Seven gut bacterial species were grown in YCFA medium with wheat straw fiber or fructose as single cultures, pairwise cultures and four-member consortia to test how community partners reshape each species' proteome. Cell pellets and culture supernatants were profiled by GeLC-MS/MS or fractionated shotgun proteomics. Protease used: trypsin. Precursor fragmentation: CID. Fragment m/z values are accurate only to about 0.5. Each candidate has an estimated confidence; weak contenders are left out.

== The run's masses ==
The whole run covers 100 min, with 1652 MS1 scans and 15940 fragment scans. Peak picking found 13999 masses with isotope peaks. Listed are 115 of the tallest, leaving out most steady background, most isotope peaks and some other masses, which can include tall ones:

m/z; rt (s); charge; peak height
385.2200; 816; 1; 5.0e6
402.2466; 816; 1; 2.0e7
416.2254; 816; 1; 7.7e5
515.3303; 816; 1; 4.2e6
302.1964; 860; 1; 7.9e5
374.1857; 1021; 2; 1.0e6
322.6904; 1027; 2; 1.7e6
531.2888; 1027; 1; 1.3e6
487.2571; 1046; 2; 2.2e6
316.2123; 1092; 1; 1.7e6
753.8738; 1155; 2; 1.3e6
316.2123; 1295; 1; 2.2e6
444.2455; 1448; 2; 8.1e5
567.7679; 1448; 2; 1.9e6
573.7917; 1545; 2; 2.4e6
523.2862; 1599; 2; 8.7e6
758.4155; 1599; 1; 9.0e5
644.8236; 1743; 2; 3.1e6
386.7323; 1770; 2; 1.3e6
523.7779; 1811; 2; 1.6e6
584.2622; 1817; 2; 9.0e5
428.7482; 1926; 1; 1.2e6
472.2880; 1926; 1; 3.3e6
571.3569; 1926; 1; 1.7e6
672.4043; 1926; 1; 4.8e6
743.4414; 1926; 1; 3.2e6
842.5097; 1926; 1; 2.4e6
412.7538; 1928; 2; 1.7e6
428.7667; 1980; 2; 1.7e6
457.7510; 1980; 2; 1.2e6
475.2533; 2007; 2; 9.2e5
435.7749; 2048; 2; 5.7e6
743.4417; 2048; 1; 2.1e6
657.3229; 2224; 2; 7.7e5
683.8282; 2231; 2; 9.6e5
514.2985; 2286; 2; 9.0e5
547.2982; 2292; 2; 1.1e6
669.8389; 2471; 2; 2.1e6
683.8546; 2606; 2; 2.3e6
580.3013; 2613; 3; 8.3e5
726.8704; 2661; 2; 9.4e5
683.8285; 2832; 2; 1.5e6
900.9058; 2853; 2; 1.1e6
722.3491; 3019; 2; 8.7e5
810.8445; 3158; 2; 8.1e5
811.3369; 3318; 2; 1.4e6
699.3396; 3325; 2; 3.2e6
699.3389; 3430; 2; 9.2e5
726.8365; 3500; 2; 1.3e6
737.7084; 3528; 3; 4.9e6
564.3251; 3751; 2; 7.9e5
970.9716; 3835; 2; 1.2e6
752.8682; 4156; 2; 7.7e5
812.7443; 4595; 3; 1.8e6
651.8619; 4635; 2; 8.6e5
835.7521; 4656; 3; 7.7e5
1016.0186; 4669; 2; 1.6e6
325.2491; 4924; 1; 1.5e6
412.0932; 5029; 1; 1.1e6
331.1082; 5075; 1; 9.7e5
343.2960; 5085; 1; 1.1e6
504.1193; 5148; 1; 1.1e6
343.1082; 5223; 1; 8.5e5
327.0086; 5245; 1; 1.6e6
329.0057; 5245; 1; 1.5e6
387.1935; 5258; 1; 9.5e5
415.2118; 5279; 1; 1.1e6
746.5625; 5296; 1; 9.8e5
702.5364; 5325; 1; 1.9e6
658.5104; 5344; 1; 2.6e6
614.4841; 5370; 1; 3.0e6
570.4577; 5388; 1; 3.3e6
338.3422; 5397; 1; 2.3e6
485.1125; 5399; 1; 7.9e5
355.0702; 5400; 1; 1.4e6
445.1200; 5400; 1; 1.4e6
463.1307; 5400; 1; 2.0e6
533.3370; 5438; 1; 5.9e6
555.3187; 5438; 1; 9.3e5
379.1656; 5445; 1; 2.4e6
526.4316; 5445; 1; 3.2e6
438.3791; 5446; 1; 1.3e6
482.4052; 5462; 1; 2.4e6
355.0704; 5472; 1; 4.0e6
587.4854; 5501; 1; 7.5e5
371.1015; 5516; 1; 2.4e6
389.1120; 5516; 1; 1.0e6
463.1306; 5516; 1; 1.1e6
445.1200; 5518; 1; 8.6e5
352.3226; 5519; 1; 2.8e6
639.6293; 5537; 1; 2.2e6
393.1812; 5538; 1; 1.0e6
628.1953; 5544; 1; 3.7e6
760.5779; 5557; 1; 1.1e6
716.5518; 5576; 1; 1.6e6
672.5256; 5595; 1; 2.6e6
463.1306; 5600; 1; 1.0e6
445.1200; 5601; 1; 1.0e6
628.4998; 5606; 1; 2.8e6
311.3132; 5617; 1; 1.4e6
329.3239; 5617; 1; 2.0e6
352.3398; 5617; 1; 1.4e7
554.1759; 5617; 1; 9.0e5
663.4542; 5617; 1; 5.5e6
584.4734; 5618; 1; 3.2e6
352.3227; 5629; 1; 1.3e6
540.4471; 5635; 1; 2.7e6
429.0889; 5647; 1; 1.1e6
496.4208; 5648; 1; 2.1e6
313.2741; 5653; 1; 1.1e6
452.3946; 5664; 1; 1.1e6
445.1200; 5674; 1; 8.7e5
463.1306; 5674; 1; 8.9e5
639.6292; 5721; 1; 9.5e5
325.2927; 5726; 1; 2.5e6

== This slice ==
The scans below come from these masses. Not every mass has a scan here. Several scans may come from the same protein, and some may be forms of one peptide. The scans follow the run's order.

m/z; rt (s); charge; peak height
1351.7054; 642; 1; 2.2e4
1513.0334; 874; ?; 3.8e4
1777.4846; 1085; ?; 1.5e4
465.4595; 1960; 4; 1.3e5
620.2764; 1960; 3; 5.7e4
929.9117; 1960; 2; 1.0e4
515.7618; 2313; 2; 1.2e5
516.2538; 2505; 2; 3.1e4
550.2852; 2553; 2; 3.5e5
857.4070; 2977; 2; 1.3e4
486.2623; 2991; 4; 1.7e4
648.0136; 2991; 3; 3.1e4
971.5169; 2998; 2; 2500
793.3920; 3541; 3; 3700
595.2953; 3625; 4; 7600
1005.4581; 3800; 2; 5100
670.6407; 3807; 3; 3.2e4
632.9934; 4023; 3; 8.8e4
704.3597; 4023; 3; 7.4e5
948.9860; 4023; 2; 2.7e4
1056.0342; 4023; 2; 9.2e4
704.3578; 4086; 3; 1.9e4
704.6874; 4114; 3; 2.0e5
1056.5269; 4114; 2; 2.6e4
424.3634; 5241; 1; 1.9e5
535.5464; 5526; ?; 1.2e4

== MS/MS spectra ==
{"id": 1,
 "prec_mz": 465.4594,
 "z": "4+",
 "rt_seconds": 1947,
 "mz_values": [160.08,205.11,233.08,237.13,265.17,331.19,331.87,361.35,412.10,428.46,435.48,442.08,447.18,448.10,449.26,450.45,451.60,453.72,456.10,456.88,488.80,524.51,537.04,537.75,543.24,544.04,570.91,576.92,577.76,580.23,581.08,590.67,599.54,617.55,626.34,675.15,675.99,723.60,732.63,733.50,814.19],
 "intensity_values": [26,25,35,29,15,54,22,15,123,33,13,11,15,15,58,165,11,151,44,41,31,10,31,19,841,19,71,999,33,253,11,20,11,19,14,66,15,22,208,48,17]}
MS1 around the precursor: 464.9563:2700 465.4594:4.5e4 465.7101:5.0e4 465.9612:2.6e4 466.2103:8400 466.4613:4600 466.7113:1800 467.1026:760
ID: MTYDDGEKEEYHLTK
Match confidence: 99%
Ions assigned: {"y14+++": 576.92, "y13+++": 543.24, "y9-H2O++ or y9-NH3++": 580.23, "y12++": 732.63, "y11+++": 450.45, "y10+++": 412.10, "y11++": 675.15, "y5++": 331.19, "b2+": 233.08, "y12+++": 488.80, "a2+": 205.11}

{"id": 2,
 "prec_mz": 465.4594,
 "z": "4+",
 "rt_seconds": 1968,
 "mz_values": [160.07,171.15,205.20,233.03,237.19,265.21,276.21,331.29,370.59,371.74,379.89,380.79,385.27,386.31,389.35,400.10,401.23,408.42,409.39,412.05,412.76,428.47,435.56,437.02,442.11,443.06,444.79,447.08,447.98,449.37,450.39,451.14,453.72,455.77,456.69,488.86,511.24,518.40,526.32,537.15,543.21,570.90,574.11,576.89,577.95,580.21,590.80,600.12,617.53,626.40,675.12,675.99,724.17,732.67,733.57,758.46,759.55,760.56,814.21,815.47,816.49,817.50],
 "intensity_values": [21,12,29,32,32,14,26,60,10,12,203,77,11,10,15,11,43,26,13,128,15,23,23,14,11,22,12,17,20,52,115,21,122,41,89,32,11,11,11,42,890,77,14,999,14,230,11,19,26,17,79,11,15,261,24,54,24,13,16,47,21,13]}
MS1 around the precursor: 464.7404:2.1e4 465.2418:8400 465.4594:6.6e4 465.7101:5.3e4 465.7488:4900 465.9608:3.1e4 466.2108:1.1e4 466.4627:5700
Same precursor as scan 1 and at about the same time. The peaks in common include that scan's b2+, y5++, y10+++, y11++, y11+++, y12++, y13+++ and y14+++.
ID: MTYDDGEKEEYHLTK
Match confidence: 90%
Ions assigned: {"y14+++": 576.89, "y13+++": 543.21, "y12++": 732.67, "y9-H2O++ or y9-NH3++": 580.21, "y10+++": 412.05, "y11+++": 450.39, "y11++": 675.12, "y5++": 331.29, "b2+": 233.03, "a2+": 205.20, "y10++": 617.53}

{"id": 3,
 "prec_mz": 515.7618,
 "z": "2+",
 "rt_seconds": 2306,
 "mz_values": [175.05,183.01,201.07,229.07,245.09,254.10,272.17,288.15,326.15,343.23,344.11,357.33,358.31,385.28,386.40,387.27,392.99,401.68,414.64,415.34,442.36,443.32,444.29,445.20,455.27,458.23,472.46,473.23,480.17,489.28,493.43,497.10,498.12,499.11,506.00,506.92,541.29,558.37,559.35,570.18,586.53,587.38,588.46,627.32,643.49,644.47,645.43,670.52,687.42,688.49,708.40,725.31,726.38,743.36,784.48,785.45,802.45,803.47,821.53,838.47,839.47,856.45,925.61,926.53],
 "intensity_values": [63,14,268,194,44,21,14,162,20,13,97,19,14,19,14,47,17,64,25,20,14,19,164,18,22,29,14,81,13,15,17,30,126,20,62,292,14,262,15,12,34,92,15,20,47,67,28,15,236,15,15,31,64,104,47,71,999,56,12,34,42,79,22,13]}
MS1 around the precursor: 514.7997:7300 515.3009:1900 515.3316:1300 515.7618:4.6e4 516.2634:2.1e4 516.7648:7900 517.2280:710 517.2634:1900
ID: DLDENGVIR
Match confidence: 99%
Ions assigned: {"y7+": 802.45, "parent-H2O++": 506.92, "a2+": 201.07, "y5+": 558.37, "y6+": 687.42, "b2+": 229.07, "y4+": 444.29, "y2+": 288.15, "b7+": 743.36, "b3+": 344.11, "b5+": 587.38, "b4+": 473.23, "b8+": 856.45, "y7-NH3+": 785.45, "b7-NH3+": 726.38, "y7++": 401.68, "y1+": 175.05, "y7+ isotope": 803.47, "y3+": 387.27, "y7-H2O+": 784.48, "b8-NH3+": 839.47, "b8-H2O+": 838.47, "b7-H2O+": 725.31, "y8++": 458.23, "b4-H2O+": 455.27, "b6-NH3+": 627.32, "y4+ isotope": 445.20, "b5+ isotope": 588.46, "y6+ isotope": 688.49, "y5+ isotope": 559.35}

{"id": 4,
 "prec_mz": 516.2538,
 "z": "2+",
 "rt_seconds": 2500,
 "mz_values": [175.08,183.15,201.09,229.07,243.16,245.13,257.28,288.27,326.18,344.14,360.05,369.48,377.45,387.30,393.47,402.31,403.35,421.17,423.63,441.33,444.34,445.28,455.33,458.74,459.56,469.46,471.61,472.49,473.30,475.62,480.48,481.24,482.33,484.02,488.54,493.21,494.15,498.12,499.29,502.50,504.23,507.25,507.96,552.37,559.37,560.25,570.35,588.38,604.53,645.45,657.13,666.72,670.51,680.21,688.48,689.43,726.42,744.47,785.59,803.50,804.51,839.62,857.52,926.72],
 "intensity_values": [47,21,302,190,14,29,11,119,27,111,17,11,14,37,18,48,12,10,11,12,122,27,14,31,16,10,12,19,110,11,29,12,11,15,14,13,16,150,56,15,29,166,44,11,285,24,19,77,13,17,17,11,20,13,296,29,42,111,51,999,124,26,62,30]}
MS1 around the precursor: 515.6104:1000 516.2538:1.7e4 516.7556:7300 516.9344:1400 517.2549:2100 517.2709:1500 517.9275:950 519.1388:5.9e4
Against scan 3, the neutral mass is about 0.98 Da heavier. Shared peaks include that scan's b2+, b3+, b4+, y1+, y2+, y3+ and y4+.
ID: DLDEN[+0.9840]GVIR
Match confidence: 99%
Ions assigned: {"y7+": 803.50, "a2+": 201.09, "y6+": 688.48, "y5+": 559.37, "b2+": 229.07, "parent-H2O++": 507.25, "y7+ isotope": 804.51, "y4+": 444.34, "y2+": 288.27, "b3+": 344.14, "b7+": 744.47, "b4+": 473.30, "b5+": 588.38, "b8+": 857.52, "y7-H2O+": 785.59, "y7++": 402.31, "y1+": 175.08, "b7-H2O+": 726.42, "y3+": 387.30, "y8++": 458.74, "y6+ isotope": 689.43, "b3-H2O+": 326.18, "b8-H2O+": 839.62, "y6-H2O+": 670.51}

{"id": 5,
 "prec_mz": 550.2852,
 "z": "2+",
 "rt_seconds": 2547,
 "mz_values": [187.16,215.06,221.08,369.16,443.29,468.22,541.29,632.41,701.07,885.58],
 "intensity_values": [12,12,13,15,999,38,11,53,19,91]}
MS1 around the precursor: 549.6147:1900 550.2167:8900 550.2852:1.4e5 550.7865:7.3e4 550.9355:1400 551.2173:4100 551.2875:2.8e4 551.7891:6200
ID: DVPGVGDEALK
Match confidence: 90%
Ions assigned: {"y9++": 443.29, "y9+": 885.58, "y6+": 632.41, "b5+": 468.22, "b4+": 369.16, "a2+": 187.16, "b2+": 215.06}

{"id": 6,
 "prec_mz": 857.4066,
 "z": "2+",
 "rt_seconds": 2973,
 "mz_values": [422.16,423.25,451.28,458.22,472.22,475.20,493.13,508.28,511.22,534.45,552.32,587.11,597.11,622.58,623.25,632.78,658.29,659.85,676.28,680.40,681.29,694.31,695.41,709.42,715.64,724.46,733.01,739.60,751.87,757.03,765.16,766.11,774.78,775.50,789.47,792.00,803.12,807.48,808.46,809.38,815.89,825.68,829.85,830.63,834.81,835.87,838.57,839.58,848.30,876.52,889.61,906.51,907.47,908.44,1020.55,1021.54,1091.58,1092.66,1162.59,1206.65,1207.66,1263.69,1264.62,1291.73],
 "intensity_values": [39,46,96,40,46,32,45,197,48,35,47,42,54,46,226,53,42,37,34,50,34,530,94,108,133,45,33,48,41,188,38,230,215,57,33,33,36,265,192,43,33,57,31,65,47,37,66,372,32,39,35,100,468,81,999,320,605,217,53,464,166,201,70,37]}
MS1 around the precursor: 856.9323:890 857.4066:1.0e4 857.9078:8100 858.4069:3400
ID: GEHVEAGQVIADGPSTF
Match confidence: 99%
Ions assigned: {"b10+": 1020.55, "y11+": 1091.58, "y7+": 694.31, "b9+": 907.47, "b12+": 1206.65, "b10+ isotope": 1021.54, "y8+": 807.48, "y6+ or b6+": 623.25, "y11+ isotope": 1092.66, "b13+": 1263.69, "y5+": 508.28, "b12+ isotope": 1207.66, "y9+": 906.51, "y4+": 451.28, "y7+ isotope": 695.41, "b9+ isotope": 908.44, "b13+ isotope": 1264.62, "y12+": 1162.59, "b7+": 680.40, "b5+": 552.32, "b4+": 423.25, "y13+": 1291.73, "y7-H2O+": 676.28, "y8-H2O+": 789.47}

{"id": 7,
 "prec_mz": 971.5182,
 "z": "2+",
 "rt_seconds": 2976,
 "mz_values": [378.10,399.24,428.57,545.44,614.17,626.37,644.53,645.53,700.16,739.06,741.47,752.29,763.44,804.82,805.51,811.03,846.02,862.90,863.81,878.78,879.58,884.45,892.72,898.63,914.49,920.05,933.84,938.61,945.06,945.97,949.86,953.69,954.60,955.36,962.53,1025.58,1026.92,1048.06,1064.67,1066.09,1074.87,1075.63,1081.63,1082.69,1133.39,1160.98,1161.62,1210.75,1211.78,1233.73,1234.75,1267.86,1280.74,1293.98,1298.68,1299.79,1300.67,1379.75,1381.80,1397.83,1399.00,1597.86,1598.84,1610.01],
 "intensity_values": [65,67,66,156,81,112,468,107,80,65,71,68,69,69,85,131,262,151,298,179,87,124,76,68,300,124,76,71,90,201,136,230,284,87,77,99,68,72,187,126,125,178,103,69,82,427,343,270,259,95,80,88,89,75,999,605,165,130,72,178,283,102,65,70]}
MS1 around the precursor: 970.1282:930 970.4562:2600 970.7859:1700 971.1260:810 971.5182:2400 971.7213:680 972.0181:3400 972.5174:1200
ID: DTSLKVPHGEYGIIVDAK
Match confidence: 99%
Ions assigned: {"y12+": 1298.68, "y12+ isotope": 1299.79, "b6+": 644.53, "y17++": 914.49, "y16++": 863.81, "b11-NH3+": 1210.75, "b11-NH3+ isotope": 1211.78, "y10+ or b10+": 1064.67, "y8+ or b8+": 878.78, "y13+ or b13+": 1397.83, "b5+ or y5+": 545.44, "y15-H2O++": 811.03, "b13-H2O+ or y13-H2O+": 1379.75, "b6-H2O+": 626.37, "b6+ isotope": 645.53, "y12-H2O+": 1280.74, "b15++": 805.51, "parent-H2O++": 962.53, "b7+": 741.47, "b15+": 1610.01, "y14++": 763.44, "b17++": 898.63, "b4-H2O+": 399.24}

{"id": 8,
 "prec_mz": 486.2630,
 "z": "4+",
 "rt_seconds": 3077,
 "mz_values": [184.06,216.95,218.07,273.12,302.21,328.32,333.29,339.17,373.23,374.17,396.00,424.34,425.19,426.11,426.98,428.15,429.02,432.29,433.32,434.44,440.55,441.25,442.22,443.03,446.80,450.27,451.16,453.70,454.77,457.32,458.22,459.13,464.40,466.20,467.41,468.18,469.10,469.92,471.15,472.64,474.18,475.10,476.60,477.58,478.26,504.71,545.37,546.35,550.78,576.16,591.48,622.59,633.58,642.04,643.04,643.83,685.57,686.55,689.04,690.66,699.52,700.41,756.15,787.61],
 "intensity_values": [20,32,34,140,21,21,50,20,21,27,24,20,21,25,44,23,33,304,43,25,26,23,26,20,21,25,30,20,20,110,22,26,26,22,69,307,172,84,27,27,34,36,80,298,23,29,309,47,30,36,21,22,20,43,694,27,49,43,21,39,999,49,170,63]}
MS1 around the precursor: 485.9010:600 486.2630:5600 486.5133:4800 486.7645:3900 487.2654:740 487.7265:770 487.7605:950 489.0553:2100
ID: DTSLKVPHGEYGIIVDAK
Match confidence: 99%
Ions assigned: {"y13++ or b13++": 699.52, "b12++": 643.04, "y5+ or b5+": 545.37, "b9++": 468.18, "y4+": 432.29, "b14++": 756.15, "b5++ or y5++": 273.12, "y3+": 333.29, "y4+ isotope": 433.32}

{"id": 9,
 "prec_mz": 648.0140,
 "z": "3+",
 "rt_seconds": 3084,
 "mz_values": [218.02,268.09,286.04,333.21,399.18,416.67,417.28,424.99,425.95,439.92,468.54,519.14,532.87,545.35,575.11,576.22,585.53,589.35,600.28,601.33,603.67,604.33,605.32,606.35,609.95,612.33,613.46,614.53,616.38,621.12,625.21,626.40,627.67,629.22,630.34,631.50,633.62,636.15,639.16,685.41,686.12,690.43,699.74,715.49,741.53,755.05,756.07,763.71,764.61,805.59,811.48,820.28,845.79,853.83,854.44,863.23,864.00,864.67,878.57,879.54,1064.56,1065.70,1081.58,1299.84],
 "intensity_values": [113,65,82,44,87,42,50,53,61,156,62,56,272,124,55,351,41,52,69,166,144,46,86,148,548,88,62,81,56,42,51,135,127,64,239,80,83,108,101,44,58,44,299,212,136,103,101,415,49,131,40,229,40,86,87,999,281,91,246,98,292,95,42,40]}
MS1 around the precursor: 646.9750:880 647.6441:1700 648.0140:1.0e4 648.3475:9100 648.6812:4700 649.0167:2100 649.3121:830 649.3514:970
The same neutral mass as scan 7, at another charge, but 2 min later. The peaks in common include scan 7's b7+, b15++ and y14++.
ID: DTSLKVPHGEYGIIVDAK
Match confidence: 99%
Ions assigned: {"b16++": 863.23, "y17+++": 609.95, "y14++": 763.71, "y16+++": 576.22, "y13++ or b13++": 699.74, "b10+ or y10+": 1064.56, "y10++ or b10++": 532.87, "y8+ or b8+": 878.57, "y15++": 820.28, "y7+": 715.49, "y11++": 601.33, "b8++ or y8++": 439.92, "b7+": 741.53, "b6-H2O+": 626.40, "b15++": 805.59, "y5+ or b5+": 545.35, "b4-H2O+": 399.18, "b11-H2O++": 605.32, "b11++": 614.53, "b9++": 468.54, "a6+": 616.38, "b4+": 417.28, "y3+": 333.21}

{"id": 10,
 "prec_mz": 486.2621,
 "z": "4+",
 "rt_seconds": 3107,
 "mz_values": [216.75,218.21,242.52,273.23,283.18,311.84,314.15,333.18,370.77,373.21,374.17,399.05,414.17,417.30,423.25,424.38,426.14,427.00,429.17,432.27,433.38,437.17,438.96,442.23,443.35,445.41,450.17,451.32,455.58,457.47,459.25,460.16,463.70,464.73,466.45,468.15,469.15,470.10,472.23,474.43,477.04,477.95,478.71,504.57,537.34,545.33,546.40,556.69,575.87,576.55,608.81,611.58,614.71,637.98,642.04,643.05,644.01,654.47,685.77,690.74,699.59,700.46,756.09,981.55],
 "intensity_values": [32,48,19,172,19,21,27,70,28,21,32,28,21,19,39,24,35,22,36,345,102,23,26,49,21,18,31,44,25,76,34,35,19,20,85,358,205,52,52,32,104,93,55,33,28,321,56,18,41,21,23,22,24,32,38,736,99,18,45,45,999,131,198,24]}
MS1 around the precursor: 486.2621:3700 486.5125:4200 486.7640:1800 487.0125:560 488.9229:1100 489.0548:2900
Same neutral mass as scan 9, at another charge and at about the same time. Shared peaks include scan 9's b4+, b9++ and y3+.
ID: DTSLKVPHGEYGIIVDAK
Match confidence: 99%
Ions assigned: {"y13++ or b13++": 699.59, "b12++": 643.05, "b9++": 468.15, "y4+": 432.27, "y5+ or b5+": 545.33, "b14++": 756.09, "b5++ or y5++": 273.23, "y4+ isotope": 433.38, "y3+": 333.18, "y2+": 218.21, "b4+": 417.30}

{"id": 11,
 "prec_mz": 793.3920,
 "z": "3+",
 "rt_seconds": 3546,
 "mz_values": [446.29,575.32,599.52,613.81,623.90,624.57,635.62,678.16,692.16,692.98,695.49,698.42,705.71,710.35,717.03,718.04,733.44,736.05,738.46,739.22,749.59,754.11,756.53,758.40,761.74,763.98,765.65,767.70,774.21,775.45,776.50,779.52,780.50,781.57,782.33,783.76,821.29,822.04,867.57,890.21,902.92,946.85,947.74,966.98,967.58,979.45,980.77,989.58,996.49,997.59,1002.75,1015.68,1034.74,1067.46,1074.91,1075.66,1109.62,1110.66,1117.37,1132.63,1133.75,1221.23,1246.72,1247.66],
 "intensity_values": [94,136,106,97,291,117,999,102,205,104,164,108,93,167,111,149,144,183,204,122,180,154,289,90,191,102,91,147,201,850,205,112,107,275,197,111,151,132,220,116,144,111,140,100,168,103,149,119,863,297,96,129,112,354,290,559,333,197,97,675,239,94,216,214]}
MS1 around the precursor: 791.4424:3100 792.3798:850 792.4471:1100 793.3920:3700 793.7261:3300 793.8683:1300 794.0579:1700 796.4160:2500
ID: LVRDDVFTSVHIEEYEAEAR
Match confidence: 99%
Ions assigned: {"b11++": 635.62, "y8+": 996.49, "b10+": 1132.63, "b18++": 1067.46, "y9+": 1109.62, "y8+ isotope": 997.59, "y10++": 623.90, "b13++": 756.53, "b10+ isotope": 1133.75, "y7+": 867.57, "y10+": 1246.72, "y10+ isotope": 1247.66, "b12++": 692.16, "y6+": 738.46, "y9+ isotope": 1110.66, "b14++": 821.29, "y13++": 767.70, "y5+": 575.32, "y12++": 717.03, "b6+": 698.42, "y8-NH3+": 979.45, "b16++": 966.98, "b17++": 1002.75, "y4+": 446.29}

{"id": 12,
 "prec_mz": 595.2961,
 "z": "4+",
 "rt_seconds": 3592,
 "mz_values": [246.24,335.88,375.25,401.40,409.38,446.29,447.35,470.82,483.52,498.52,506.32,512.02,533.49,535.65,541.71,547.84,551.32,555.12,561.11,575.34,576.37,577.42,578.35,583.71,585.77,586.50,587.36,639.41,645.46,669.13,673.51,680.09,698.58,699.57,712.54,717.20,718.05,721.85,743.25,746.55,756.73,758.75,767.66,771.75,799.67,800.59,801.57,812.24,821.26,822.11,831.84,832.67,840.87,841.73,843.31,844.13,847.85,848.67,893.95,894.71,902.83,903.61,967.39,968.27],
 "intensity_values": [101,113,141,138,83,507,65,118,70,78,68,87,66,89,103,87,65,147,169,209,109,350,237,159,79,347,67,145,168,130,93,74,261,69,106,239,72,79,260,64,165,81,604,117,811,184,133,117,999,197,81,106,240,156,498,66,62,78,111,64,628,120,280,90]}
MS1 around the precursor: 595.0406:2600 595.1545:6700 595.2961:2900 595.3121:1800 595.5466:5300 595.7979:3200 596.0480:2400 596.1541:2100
Same neutral mass as scan 11, at another charge. The peaks in common include scan 11's b6+, b13++, b14++, b16++, y4+, y5+ and y13++.
ID: LVRDDVFTSVHIEEYEAEAR
Match confidence: 99%
Ions assigned: {"b14++": 821.26, "b15++": 902.83, "y13++": 767.66, "y4+": 446.29, "b16++": 967.39, "b6+": 698.58, "y14++": 840.87, "y5+": 575.34, "b13++": 756.73, "y3+": 375.25, "y2+": 246.24, "y11++": 673.51, "b6+ isotope": 699.57, "y4+ isotope": 447.35}

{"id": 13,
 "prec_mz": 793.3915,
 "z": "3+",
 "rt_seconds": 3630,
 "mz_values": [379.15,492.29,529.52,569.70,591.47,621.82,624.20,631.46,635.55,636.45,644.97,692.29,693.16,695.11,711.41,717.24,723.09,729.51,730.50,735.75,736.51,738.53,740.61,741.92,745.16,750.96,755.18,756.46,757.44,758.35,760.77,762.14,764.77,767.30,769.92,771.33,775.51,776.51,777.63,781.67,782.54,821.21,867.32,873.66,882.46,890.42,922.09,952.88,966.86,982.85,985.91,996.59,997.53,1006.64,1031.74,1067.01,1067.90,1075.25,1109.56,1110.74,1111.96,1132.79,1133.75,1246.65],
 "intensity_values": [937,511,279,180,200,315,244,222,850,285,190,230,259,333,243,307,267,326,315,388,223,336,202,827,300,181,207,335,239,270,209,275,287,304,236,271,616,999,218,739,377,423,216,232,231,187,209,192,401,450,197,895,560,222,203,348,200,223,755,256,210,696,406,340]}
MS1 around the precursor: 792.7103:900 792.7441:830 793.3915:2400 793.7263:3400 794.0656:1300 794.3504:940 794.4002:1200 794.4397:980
The same precursor as scan 11. Shared peaks include that scan's y6+, y7+, y8+, y9+, y10+, y10++, y12++ and y13++.
ID: LVRDDVFTSVHIEEYEAEAR
Match confidence: 99%
Ions assigned: {"y8+": 996.59, "b11++": 635.55, "y9+": 1109.56, "b10+": 1132.79, "y8+ isotope": 997.53, "b14++": 821.21, "b10+ isotope": 1133.75, "b19+++": 735.75, "b18++": 1067.01, "y10+": 1246.65, "y6+": 738.53, "b13++": 756.46, "y12++": 717.24, "y13++": 767.30, "y18+++": 723.09, "y9+ isotope": 1110.74, "y10++": 624.20, "b12++": 692.29, "y7+": 867.32}

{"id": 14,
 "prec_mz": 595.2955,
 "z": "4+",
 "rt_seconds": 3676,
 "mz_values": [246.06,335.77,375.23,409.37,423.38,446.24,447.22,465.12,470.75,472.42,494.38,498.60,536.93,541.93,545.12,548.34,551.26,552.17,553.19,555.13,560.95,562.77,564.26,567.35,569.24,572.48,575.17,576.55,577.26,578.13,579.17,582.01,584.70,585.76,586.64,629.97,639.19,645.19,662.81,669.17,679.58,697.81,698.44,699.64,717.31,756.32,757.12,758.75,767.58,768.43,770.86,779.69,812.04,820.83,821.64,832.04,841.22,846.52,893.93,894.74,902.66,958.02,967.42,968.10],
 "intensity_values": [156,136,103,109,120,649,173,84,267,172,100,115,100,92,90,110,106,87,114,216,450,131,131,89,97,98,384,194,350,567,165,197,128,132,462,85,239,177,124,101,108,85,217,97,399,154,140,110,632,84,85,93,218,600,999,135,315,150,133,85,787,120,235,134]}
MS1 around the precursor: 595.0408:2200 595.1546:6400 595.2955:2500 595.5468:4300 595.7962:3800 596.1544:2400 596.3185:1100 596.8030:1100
The same neutral mass as scan 13, at another charge. Shared peaks include scan 13's b13++, b14++, y12++ and y13++.
ID: LVRDDVFTSVHIEEYEAEAR
Match confidence: 99%
Ions assigned: {"b15++": 902.66, "y4+": 446.24, "y13++": 767.58, "b14++": 820.83, "y14+++": 560.95, "y12++": 717.31, "y5+": 575.17, "y14++": 841.22, "b6+": 698.44, "y4+ isotope": 447.22, "y2+": 246.06, "b13++": 756.32, "b7++": 423.38, "y3+": 375.23}

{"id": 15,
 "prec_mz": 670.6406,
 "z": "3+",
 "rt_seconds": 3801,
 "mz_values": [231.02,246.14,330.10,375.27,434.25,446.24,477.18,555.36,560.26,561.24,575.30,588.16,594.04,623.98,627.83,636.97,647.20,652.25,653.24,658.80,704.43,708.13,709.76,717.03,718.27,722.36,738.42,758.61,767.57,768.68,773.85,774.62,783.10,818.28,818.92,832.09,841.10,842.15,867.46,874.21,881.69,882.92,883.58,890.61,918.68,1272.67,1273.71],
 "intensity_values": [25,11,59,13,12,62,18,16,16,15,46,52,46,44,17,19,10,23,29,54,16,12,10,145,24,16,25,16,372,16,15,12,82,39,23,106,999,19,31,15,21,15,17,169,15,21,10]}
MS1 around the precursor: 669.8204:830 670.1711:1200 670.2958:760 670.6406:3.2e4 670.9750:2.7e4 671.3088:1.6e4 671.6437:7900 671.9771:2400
Compared with scan 13, this peptide measures about 368.25 Da lighter. The peaks in common include scan 13's y6+, y7+, y10++, y12++ and y13++.
ID: DDVFTSVHIEEYEAEAR
Match confidence: 99%
Ions assigned: {"y14++": 841.10, "y13++": 767.57, "y15++": 890.61, "y12++": 717.03, "y14-H2O++": 832.09, "b13++": 783.10, "y4+": 446.24, "b3+": 330.10, "y5+": 575.30, "y15+++": 594.04, "y10++": 623.98, "b14++": 818.28, "y7+": 867.46, "b2+": 231.02, "y6+": 738.42, "b11+": 1272.67, "b11+ isotope": 1273.71}

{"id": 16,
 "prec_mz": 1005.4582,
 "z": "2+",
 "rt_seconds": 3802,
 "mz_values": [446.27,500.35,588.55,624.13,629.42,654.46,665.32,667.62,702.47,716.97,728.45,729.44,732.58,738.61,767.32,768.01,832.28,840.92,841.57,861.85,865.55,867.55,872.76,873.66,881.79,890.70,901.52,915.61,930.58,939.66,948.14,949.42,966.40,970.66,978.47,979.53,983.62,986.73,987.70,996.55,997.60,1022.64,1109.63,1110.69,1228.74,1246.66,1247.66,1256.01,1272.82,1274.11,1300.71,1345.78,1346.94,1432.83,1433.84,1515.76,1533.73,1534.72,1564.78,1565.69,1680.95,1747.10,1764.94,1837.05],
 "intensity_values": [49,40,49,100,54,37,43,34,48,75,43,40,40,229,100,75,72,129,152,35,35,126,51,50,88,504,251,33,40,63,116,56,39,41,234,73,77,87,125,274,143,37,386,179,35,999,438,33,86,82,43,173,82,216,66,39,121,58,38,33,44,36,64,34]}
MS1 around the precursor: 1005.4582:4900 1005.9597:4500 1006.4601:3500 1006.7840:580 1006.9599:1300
Same neutral mass as scan 15, in a different charge state and at about the same time. Recurring here: that scan's y4+, y6+, y7+, y10++, y12++, y13++, y14++ and y15++.
ID: DDVFTSVHIEEYEAEAR
Match confidence: 99%
Ions assigned: {"y10+": 1246.66, "y15++": 890.70, "y10+ isotope": 1247.66, "y9+": 1109.63, "b8+": 901.52, "y8-H2O+": 978.47, "y6+": 738.61, "y12+": 1432.83, "y9+ isotope": 1110.69, "y11+": 1345.78, "y14++": 840.92, "y7+": 867.55, "y13+": 1533.73, "y16++": 948.14, "y13++": 767.32, "y10++": 624.13, "y15-H2O++": 881.79, "b11+": 1272.82, "y11+ isotope": 1346.94, "y12++": 716.97, "y12+ isotope": 1433.84, "b15+": 1764.94, "y13+ isotope": 1534.72, "y4+": 446.27, "y14+": 1680.95, "b6+": 665.32, "y13-H2O+": 1515.76, "b13+": 1564.78, "y10-H2O+": 1228.74, "b13+ isotope": 1565.69}

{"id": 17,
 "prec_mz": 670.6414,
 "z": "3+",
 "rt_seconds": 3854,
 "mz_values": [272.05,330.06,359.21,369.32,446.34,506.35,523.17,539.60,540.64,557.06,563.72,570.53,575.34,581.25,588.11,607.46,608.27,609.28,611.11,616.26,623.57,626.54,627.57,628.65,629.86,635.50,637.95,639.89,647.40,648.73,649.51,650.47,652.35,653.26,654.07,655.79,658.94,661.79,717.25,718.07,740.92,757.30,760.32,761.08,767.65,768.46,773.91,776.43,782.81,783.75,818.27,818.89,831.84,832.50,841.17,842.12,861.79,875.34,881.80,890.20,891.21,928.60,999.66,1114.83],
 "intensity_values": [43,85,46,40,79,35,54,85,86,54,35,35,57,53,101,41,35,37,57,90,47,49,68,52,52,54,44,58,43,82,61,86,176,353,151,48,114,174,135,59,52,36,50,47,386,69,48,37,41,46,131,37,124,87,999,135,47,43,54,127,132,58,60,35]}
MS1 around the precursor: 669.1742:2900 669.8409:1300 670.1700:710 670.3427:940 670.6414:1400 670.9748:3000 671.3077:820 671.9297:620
Same neutral mass as scan 16, at another charge. Recurring here: that scan's y4+, y12++, y13++, y14++ and y15++.
ID: DDVFTSVHIEEYEAEAR
Match confidence: 99%
Ions assigned: {"y14++": 841.17, "y13++": 767.65, "y12++": 717.25, "b14++": 818.27, "y15++": 890.20, "y14-H2O++": 831.84, "b3+": 330.06, "y4+": 446.34, "y5+": 575.34, "b13++": 782.81}

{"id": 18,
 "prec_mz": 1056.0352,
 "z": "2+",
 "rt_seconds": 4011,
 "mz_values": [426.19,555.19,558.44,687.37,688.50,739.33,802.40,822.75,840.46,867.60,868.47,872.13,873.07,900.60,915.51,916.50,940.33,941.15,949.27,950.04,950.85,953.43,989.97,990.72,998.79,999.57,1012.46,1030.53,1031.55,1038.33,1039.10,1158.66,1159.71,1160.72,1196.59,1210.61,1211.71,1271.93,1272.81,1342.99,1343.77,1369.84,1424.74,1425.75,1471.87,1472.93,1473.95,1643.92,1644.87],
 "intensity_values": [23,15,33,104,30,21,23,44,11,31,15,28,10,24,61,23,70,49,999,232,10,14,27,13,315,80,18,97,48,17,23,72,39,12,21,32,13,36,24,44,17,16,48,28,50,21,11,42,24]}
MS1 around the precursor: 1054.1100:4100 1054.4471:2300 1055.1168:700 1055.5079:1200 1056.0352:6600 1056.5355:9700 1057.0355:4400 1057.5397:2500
Compared with scan 3, the neutral mass is about 1080.55 Da heavier. The peaks in common include that scan's y5+, y6+ and y7+. Moved by the same mass, divided by the ion's charge: that scan's b3+ to 1424.74 (b14+ here), y8++ to 998.79 (y19++ here).
ID: DVPGVGDEALKDLDENGVIR
Match confidence: 99%
Ions assigned: {"y18++": 949.27, "y19++": 998.79, "y6+": 687.37, "y9+": 1030.53, "y10+": 1158.66, "y8+": 915.51, "y13+": 1471.87, "b14+": 1424.74, "y9+ isotope": 1031.55, "y15+": 1643.92, "y10+ isotope": 1159.71, "y5+": 558.44, "y6+ isotope": 688.50, "y16++": 872.13, "b14+ isotope": 1425.75, "y15+ isotope": 1644.87, "y17++": 900.60, "y7+": 802.40, "y8+ isotope": 916.50, "y13+ isotope": 1472.93, "b12+": 1196.59, "b10+": 953.43, "b9+": 840.46}

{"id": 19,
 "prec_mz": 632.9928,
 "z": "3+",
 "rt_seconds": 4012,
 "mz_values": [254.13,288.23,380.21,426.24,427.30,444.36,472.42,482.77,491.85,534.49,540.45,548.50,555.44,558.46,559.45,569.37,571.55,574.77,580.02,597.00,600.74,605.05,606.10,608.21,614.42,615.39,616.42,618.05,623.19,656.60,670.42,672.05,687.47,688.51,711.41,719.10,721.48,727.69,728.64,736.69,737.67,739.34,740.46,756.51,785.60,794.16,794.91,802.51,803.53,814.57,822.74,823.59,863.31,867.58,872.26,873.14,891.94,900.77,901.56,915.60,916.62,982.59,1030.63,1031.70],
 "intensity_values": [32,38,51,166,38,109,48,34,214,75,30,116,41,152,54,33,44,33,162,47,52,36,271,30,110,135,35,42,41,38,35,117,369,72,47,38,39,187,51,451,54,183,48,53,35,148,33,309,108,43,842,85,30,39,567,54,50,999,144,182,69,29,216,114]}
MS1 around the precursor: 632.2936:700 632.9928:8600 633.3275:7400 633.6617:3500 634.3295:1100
Relative to scan 18, this peptide measures about 214.10 Da lighter. The two peak together, so the shorter may have broken off the longer in the ion source. Shared peaks include scan 18's y5+, y6+, y7+, y8+, y9+, y16++ and y17++. Shifted by that mass: that scan's b10+ to 739.34 (b8+ here), b12+ to 982.59 (b10+ here).
ID: PGVGDEALKDLDENGVIR
Match confidence: 99%
Ions assigned: {"y17++": 900.77, "y15++": 822.74, "y16++": 872.26, "y13++": 736.69, "y6+": 687.47, "y7+": 802.51, "b12++": 606.10, "y9+": 1030.63, "b10++": 491.85, "b14++ or y13-H2O++": 727.69, "b8+": 739.34, "y8+": 915.60, "b5+": 426.24, "y10++": 580.02, "y5+": 558.46, "y14++": 794.16, "y12++": 672.05, "b11++": 548.50, "y9+ isotope": 1031.70, "y4+": 444.36, "y7+ isotope": 803.53, "y6+ isotope": 688.51, "y8+ isotope": 916.62, "y5+ isotope": 559.45, "b8+ isotope": 740.46, "b6+": 555.44, "b9+": 867.58, "b8-H2O+": 721.48, "y2+": 288.23, "b5+ isotope": 427.30, "y5-H2O+": 540.45, "b10+": 982.59}

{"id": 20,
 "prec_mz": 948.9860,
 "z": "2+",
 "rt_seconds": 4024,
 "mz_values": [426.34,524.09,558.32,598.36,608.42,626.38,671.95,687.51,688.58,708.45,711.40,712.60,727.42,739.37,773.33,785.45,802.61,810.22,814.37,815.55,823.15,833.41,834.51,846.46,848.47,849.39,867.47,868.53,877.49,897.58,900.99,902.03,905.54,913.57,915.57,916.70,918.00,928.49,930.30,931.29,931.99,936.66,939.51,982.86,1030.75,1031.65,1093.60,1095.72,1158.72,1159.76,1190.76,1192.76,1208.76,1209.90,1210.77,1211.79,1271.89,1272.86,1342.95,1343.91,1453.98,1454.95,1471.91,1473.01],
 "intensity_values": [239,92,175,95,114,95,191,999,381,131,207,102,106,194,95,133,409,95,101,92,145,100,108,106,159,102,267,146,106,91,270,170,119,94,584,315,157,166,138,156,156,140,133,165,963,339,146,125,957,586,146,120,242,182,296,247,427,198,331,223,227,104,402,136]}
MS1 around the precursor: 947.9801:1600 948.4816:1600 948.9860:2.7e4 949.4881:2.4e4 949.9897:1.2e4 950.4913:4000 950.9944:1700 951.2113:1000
The same neutral mass as scan 19, at another charge and at about the same time. The peaks in common include that scan's b5+, b8+, b9+, y5+, y6+, y7+, y8+ and y9+.
ID: PGVGDEALKDLDENGVIR
Match confidence: 99%
Ions assigned: {"y6+": 687.51, "y9+": 1030.75, "y10+": 1158.72, "y10+ isotope": 1159.76, "y8+": 915.57, "y11+": 1271.89, "y7+": 802.61, "y13+": 1471.91, "y6+ isotope": 688.58, "y9+ isotope": 1031.65, "y12+": 1342.95, "y8+ isotope": 916.70, "b12+": 1210.77, "b9+": 867.47, "b12+ isotope": 1211.79, "b5+": 426.34, "b14+ or y13-H2O+": 1453.98, "y12+ isotope": 1343.91, "a8+": 711.40, "y11+ isotope": 1272.86, "b8+": 739.37, "y5+": 558.32, "b9+ isotope": 868.53, "y13+ isotope": 1473.01, "b11+": 1095.72, "b12-H2O+": 1192.76, "b7-H2O+": 608.42, "b7+": 626.38, "a7+": 598.36, "y8-H2O+": 897.58}

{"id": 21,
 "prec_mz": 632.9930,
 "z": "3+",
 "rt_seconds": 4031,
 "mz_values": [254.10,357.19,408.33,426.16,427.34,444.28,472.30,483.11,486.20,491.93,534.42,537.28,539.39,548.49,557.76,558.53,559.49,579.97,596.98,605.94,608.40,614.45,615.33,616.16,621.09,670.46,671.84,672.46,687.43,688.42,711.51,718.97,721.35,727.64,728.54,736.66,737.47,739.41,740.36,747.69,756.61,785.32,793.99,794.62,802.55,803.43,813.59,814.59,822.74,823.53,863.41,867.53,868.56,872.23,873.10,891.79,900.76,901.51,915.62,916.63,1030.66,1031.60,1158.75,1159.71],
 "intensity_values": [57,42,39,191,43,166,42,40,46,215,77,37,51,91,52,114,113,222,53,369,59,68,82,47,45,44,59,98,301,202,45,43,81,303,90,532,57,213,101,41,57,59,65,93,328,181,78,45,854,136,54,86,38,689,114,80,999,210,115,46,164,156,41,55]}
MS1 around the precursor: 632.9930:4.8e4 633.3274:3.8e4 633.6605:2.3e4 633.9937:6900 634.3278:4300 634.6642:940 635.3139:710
Same neutral mass as scan 20, in a different charge state and at about the same time. Shared peaks include that scan's b8+, b9+, y5+, y6+, y7+, y8+, y9+ and y10+.
ID: PGVGDEALKDLDENGVIR
Match confidence: 99%
Ions assigned: {"y17++": 900.76, "y15++": 822.74, "y16++": 872.23, "y13++": 736.66, "b12++": 605.94, "y7+": 802.55, "b14++": 727.64, "y6+": 687.43, "y10++": 579.97, "b10++": 491.93, "b8+": 739.41, "b5+": 426.16, "y7+ isotope": 803.43, "y4+": 444.28, "y9+": 1030.66, "y8+": 915.62, "y5+": 558.53, "b8+ isotope": 740.36, "b11++": 548.49, "b9+": 867.53, "b8-H2O+": 721.35, "y14++": 793.99, "b7-H2O+": 608.40, "b3+": 254.10, "y8+ isotope": 916.63, "y10+": 1158.75, "b5-H2O+": 408.33, "b9+ isotope": 868.56, "b6-H2O+": 537.28}

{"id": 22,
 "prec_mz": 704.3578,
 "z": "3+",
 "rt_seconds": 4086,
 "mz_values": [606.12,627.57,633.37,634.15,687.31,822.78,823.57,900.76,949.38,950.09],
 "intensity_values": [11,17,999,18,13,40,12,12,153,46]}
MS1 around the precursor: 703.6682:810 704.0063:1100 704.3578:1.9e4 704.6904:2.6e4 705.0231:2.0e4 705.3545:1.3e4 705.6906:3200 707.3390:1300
ID: DVPGVGDEALKDLDENGVIR
Match confidence: 60%
Other candidates: none of these (40%)
Ions assigned: {"y18+++": 633.37, "y18++": 949.38, "y15++": 822.78}

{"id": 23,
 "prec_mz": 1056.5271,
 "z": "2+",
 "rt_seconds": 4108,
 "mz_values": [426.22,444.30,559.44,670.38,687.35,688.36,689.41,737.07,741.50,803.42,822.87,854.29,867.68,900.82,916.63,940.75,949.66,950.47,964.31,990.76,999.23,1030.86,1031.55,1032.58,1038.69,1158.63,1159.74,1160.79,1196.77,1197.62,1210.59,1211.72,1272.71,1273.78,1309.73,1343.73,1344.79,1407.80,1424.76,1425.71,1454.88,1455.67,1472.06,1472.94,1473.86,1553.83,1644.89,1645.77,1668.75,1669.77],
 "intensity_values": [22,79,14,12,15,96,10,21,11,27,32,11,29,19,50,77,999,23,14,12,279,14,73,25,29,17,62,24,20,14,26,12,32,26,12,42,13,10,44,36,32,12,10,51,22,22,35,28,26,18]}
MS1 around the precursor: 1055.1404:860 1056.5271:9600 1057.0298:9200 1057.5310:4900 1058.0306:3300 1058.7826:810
Compared with scan 18, this peptide measures about 0.98 Da heavier. The peaks in common include scan 18's b14+, y18++ and y19++.
ID: DVPGVGDEALKDLDEN[+0.9840]GVIR
Match confidence: 99%
Ions assigned: {"y18++": 949.66, "y19++": 999.23, "y6+": 688.36, "y4+": 444.30, "y9+": 1031.55, "y10+": 1159.74, "y13+": 1472.94, "y8+": 916.63, "b14+": 1424.76, "y12+": 1343.73, "b14+ isotope": 1425.71, "y15+": 1644.89, "y11+": 1272.71, "y15++": 822.87, "y13-H2O+": 1454.88, "y15+ isotope": 1645.77, "y7+": 803.42, "y11+ isotope": 1273.78, "b16+": 1668.75, "y9+ isotope": 1032.58, "y10+ isotope": 1160.79, "y13+ isotope": 1473.86, "b15+": 1553.83, "y13++": 737.07, "b16+ isotope": 1669.77, "y5+": 559.44, "y12+ isotope": 1344.79, "b13+": 1309.73, "y6+ isotope": 689.41}

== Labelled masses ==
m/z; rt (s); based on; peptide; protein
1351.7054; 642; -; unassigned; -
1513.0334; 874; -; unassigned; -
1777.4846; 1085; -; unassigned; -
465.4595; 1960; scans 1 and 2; MTYDDGEKEEYHLTK; rpoB
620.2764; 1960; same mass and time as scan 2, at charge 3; MTYDDGEKEEYHLTK; rpoB
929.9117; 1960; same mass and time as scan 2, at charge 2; MTYDDGEKEEYHLTK; rpoB
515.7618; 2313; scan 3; DLDENGVIR; rpoB
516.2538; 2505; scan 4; DLDEN[+0.9840]GVIR; rpoB
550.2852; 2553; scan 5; DVPGVGDEALK; rpoB
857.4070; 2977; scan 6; GEHVEAGQVIADGPSTF; rpoB
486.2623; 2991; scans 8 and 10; DTSLKVPHGEYGIIVDAK; rpoB
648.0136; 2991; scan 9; DTSLKVPHGEYGIIVDAK; rpoB
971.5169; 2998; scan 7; DTSLKVPHGEYGIIVDAK; rpoB
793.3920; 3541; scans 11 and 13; LVRDDVFTSVHIEEYEAEAR; rpoB
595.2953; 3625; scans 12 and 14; LVRDDVFTSVHIEEYEAEAR; rpoB
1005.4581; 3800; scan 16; DDVFTSVHIEEYEAEAR; rpoB
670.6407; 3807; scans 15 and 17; DDVFTSVHIEEYEAEAR; rpoB
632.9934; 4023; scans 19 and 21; PGVGDEALKDLDENGVIR; rpoB
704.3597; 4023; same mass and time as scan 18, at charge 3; DVPGVGDEALKDLDENGVIR; rpoB
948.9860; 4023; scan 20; PGVGDEALKDLDENGVIR; rpoB
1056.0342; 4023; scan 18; DVPGVGDEALKDLDENGVIR; rpoB
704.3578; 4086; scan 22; DVPGVGDEALKDLDENGVIR (uncertain); rpoB, if the peptide is right
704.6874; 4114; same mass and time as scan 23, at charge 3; DVPGVGDEALKDLDEN[+0.9840]GVIR; rpoB
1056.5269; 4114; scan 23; DVPGVGDEALKDLDEN[+0.9840]GVIR; rpoB
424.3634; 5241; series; probably an ethoxylated polymer, one of a series with steps of C2H4O; -
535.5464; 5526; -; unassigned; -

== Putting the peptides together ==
- Scans 1, 2, 3, 4, 5, 6, 7, 8, 9, 10, 11, 12, 13, 14, 15, 16, 17, 18, 19, 20, 21 and 23: 9 peptides of DNA-directed RNA polymerase subunit beta (rpoB, A0A1M5ZRY5, Butyrivibrio fibrisolvens). These scans cover residues 722-736, 755-771, 803-822, 834-853 and 896-913 of its 1289 residues. Scan 22 may belong here too.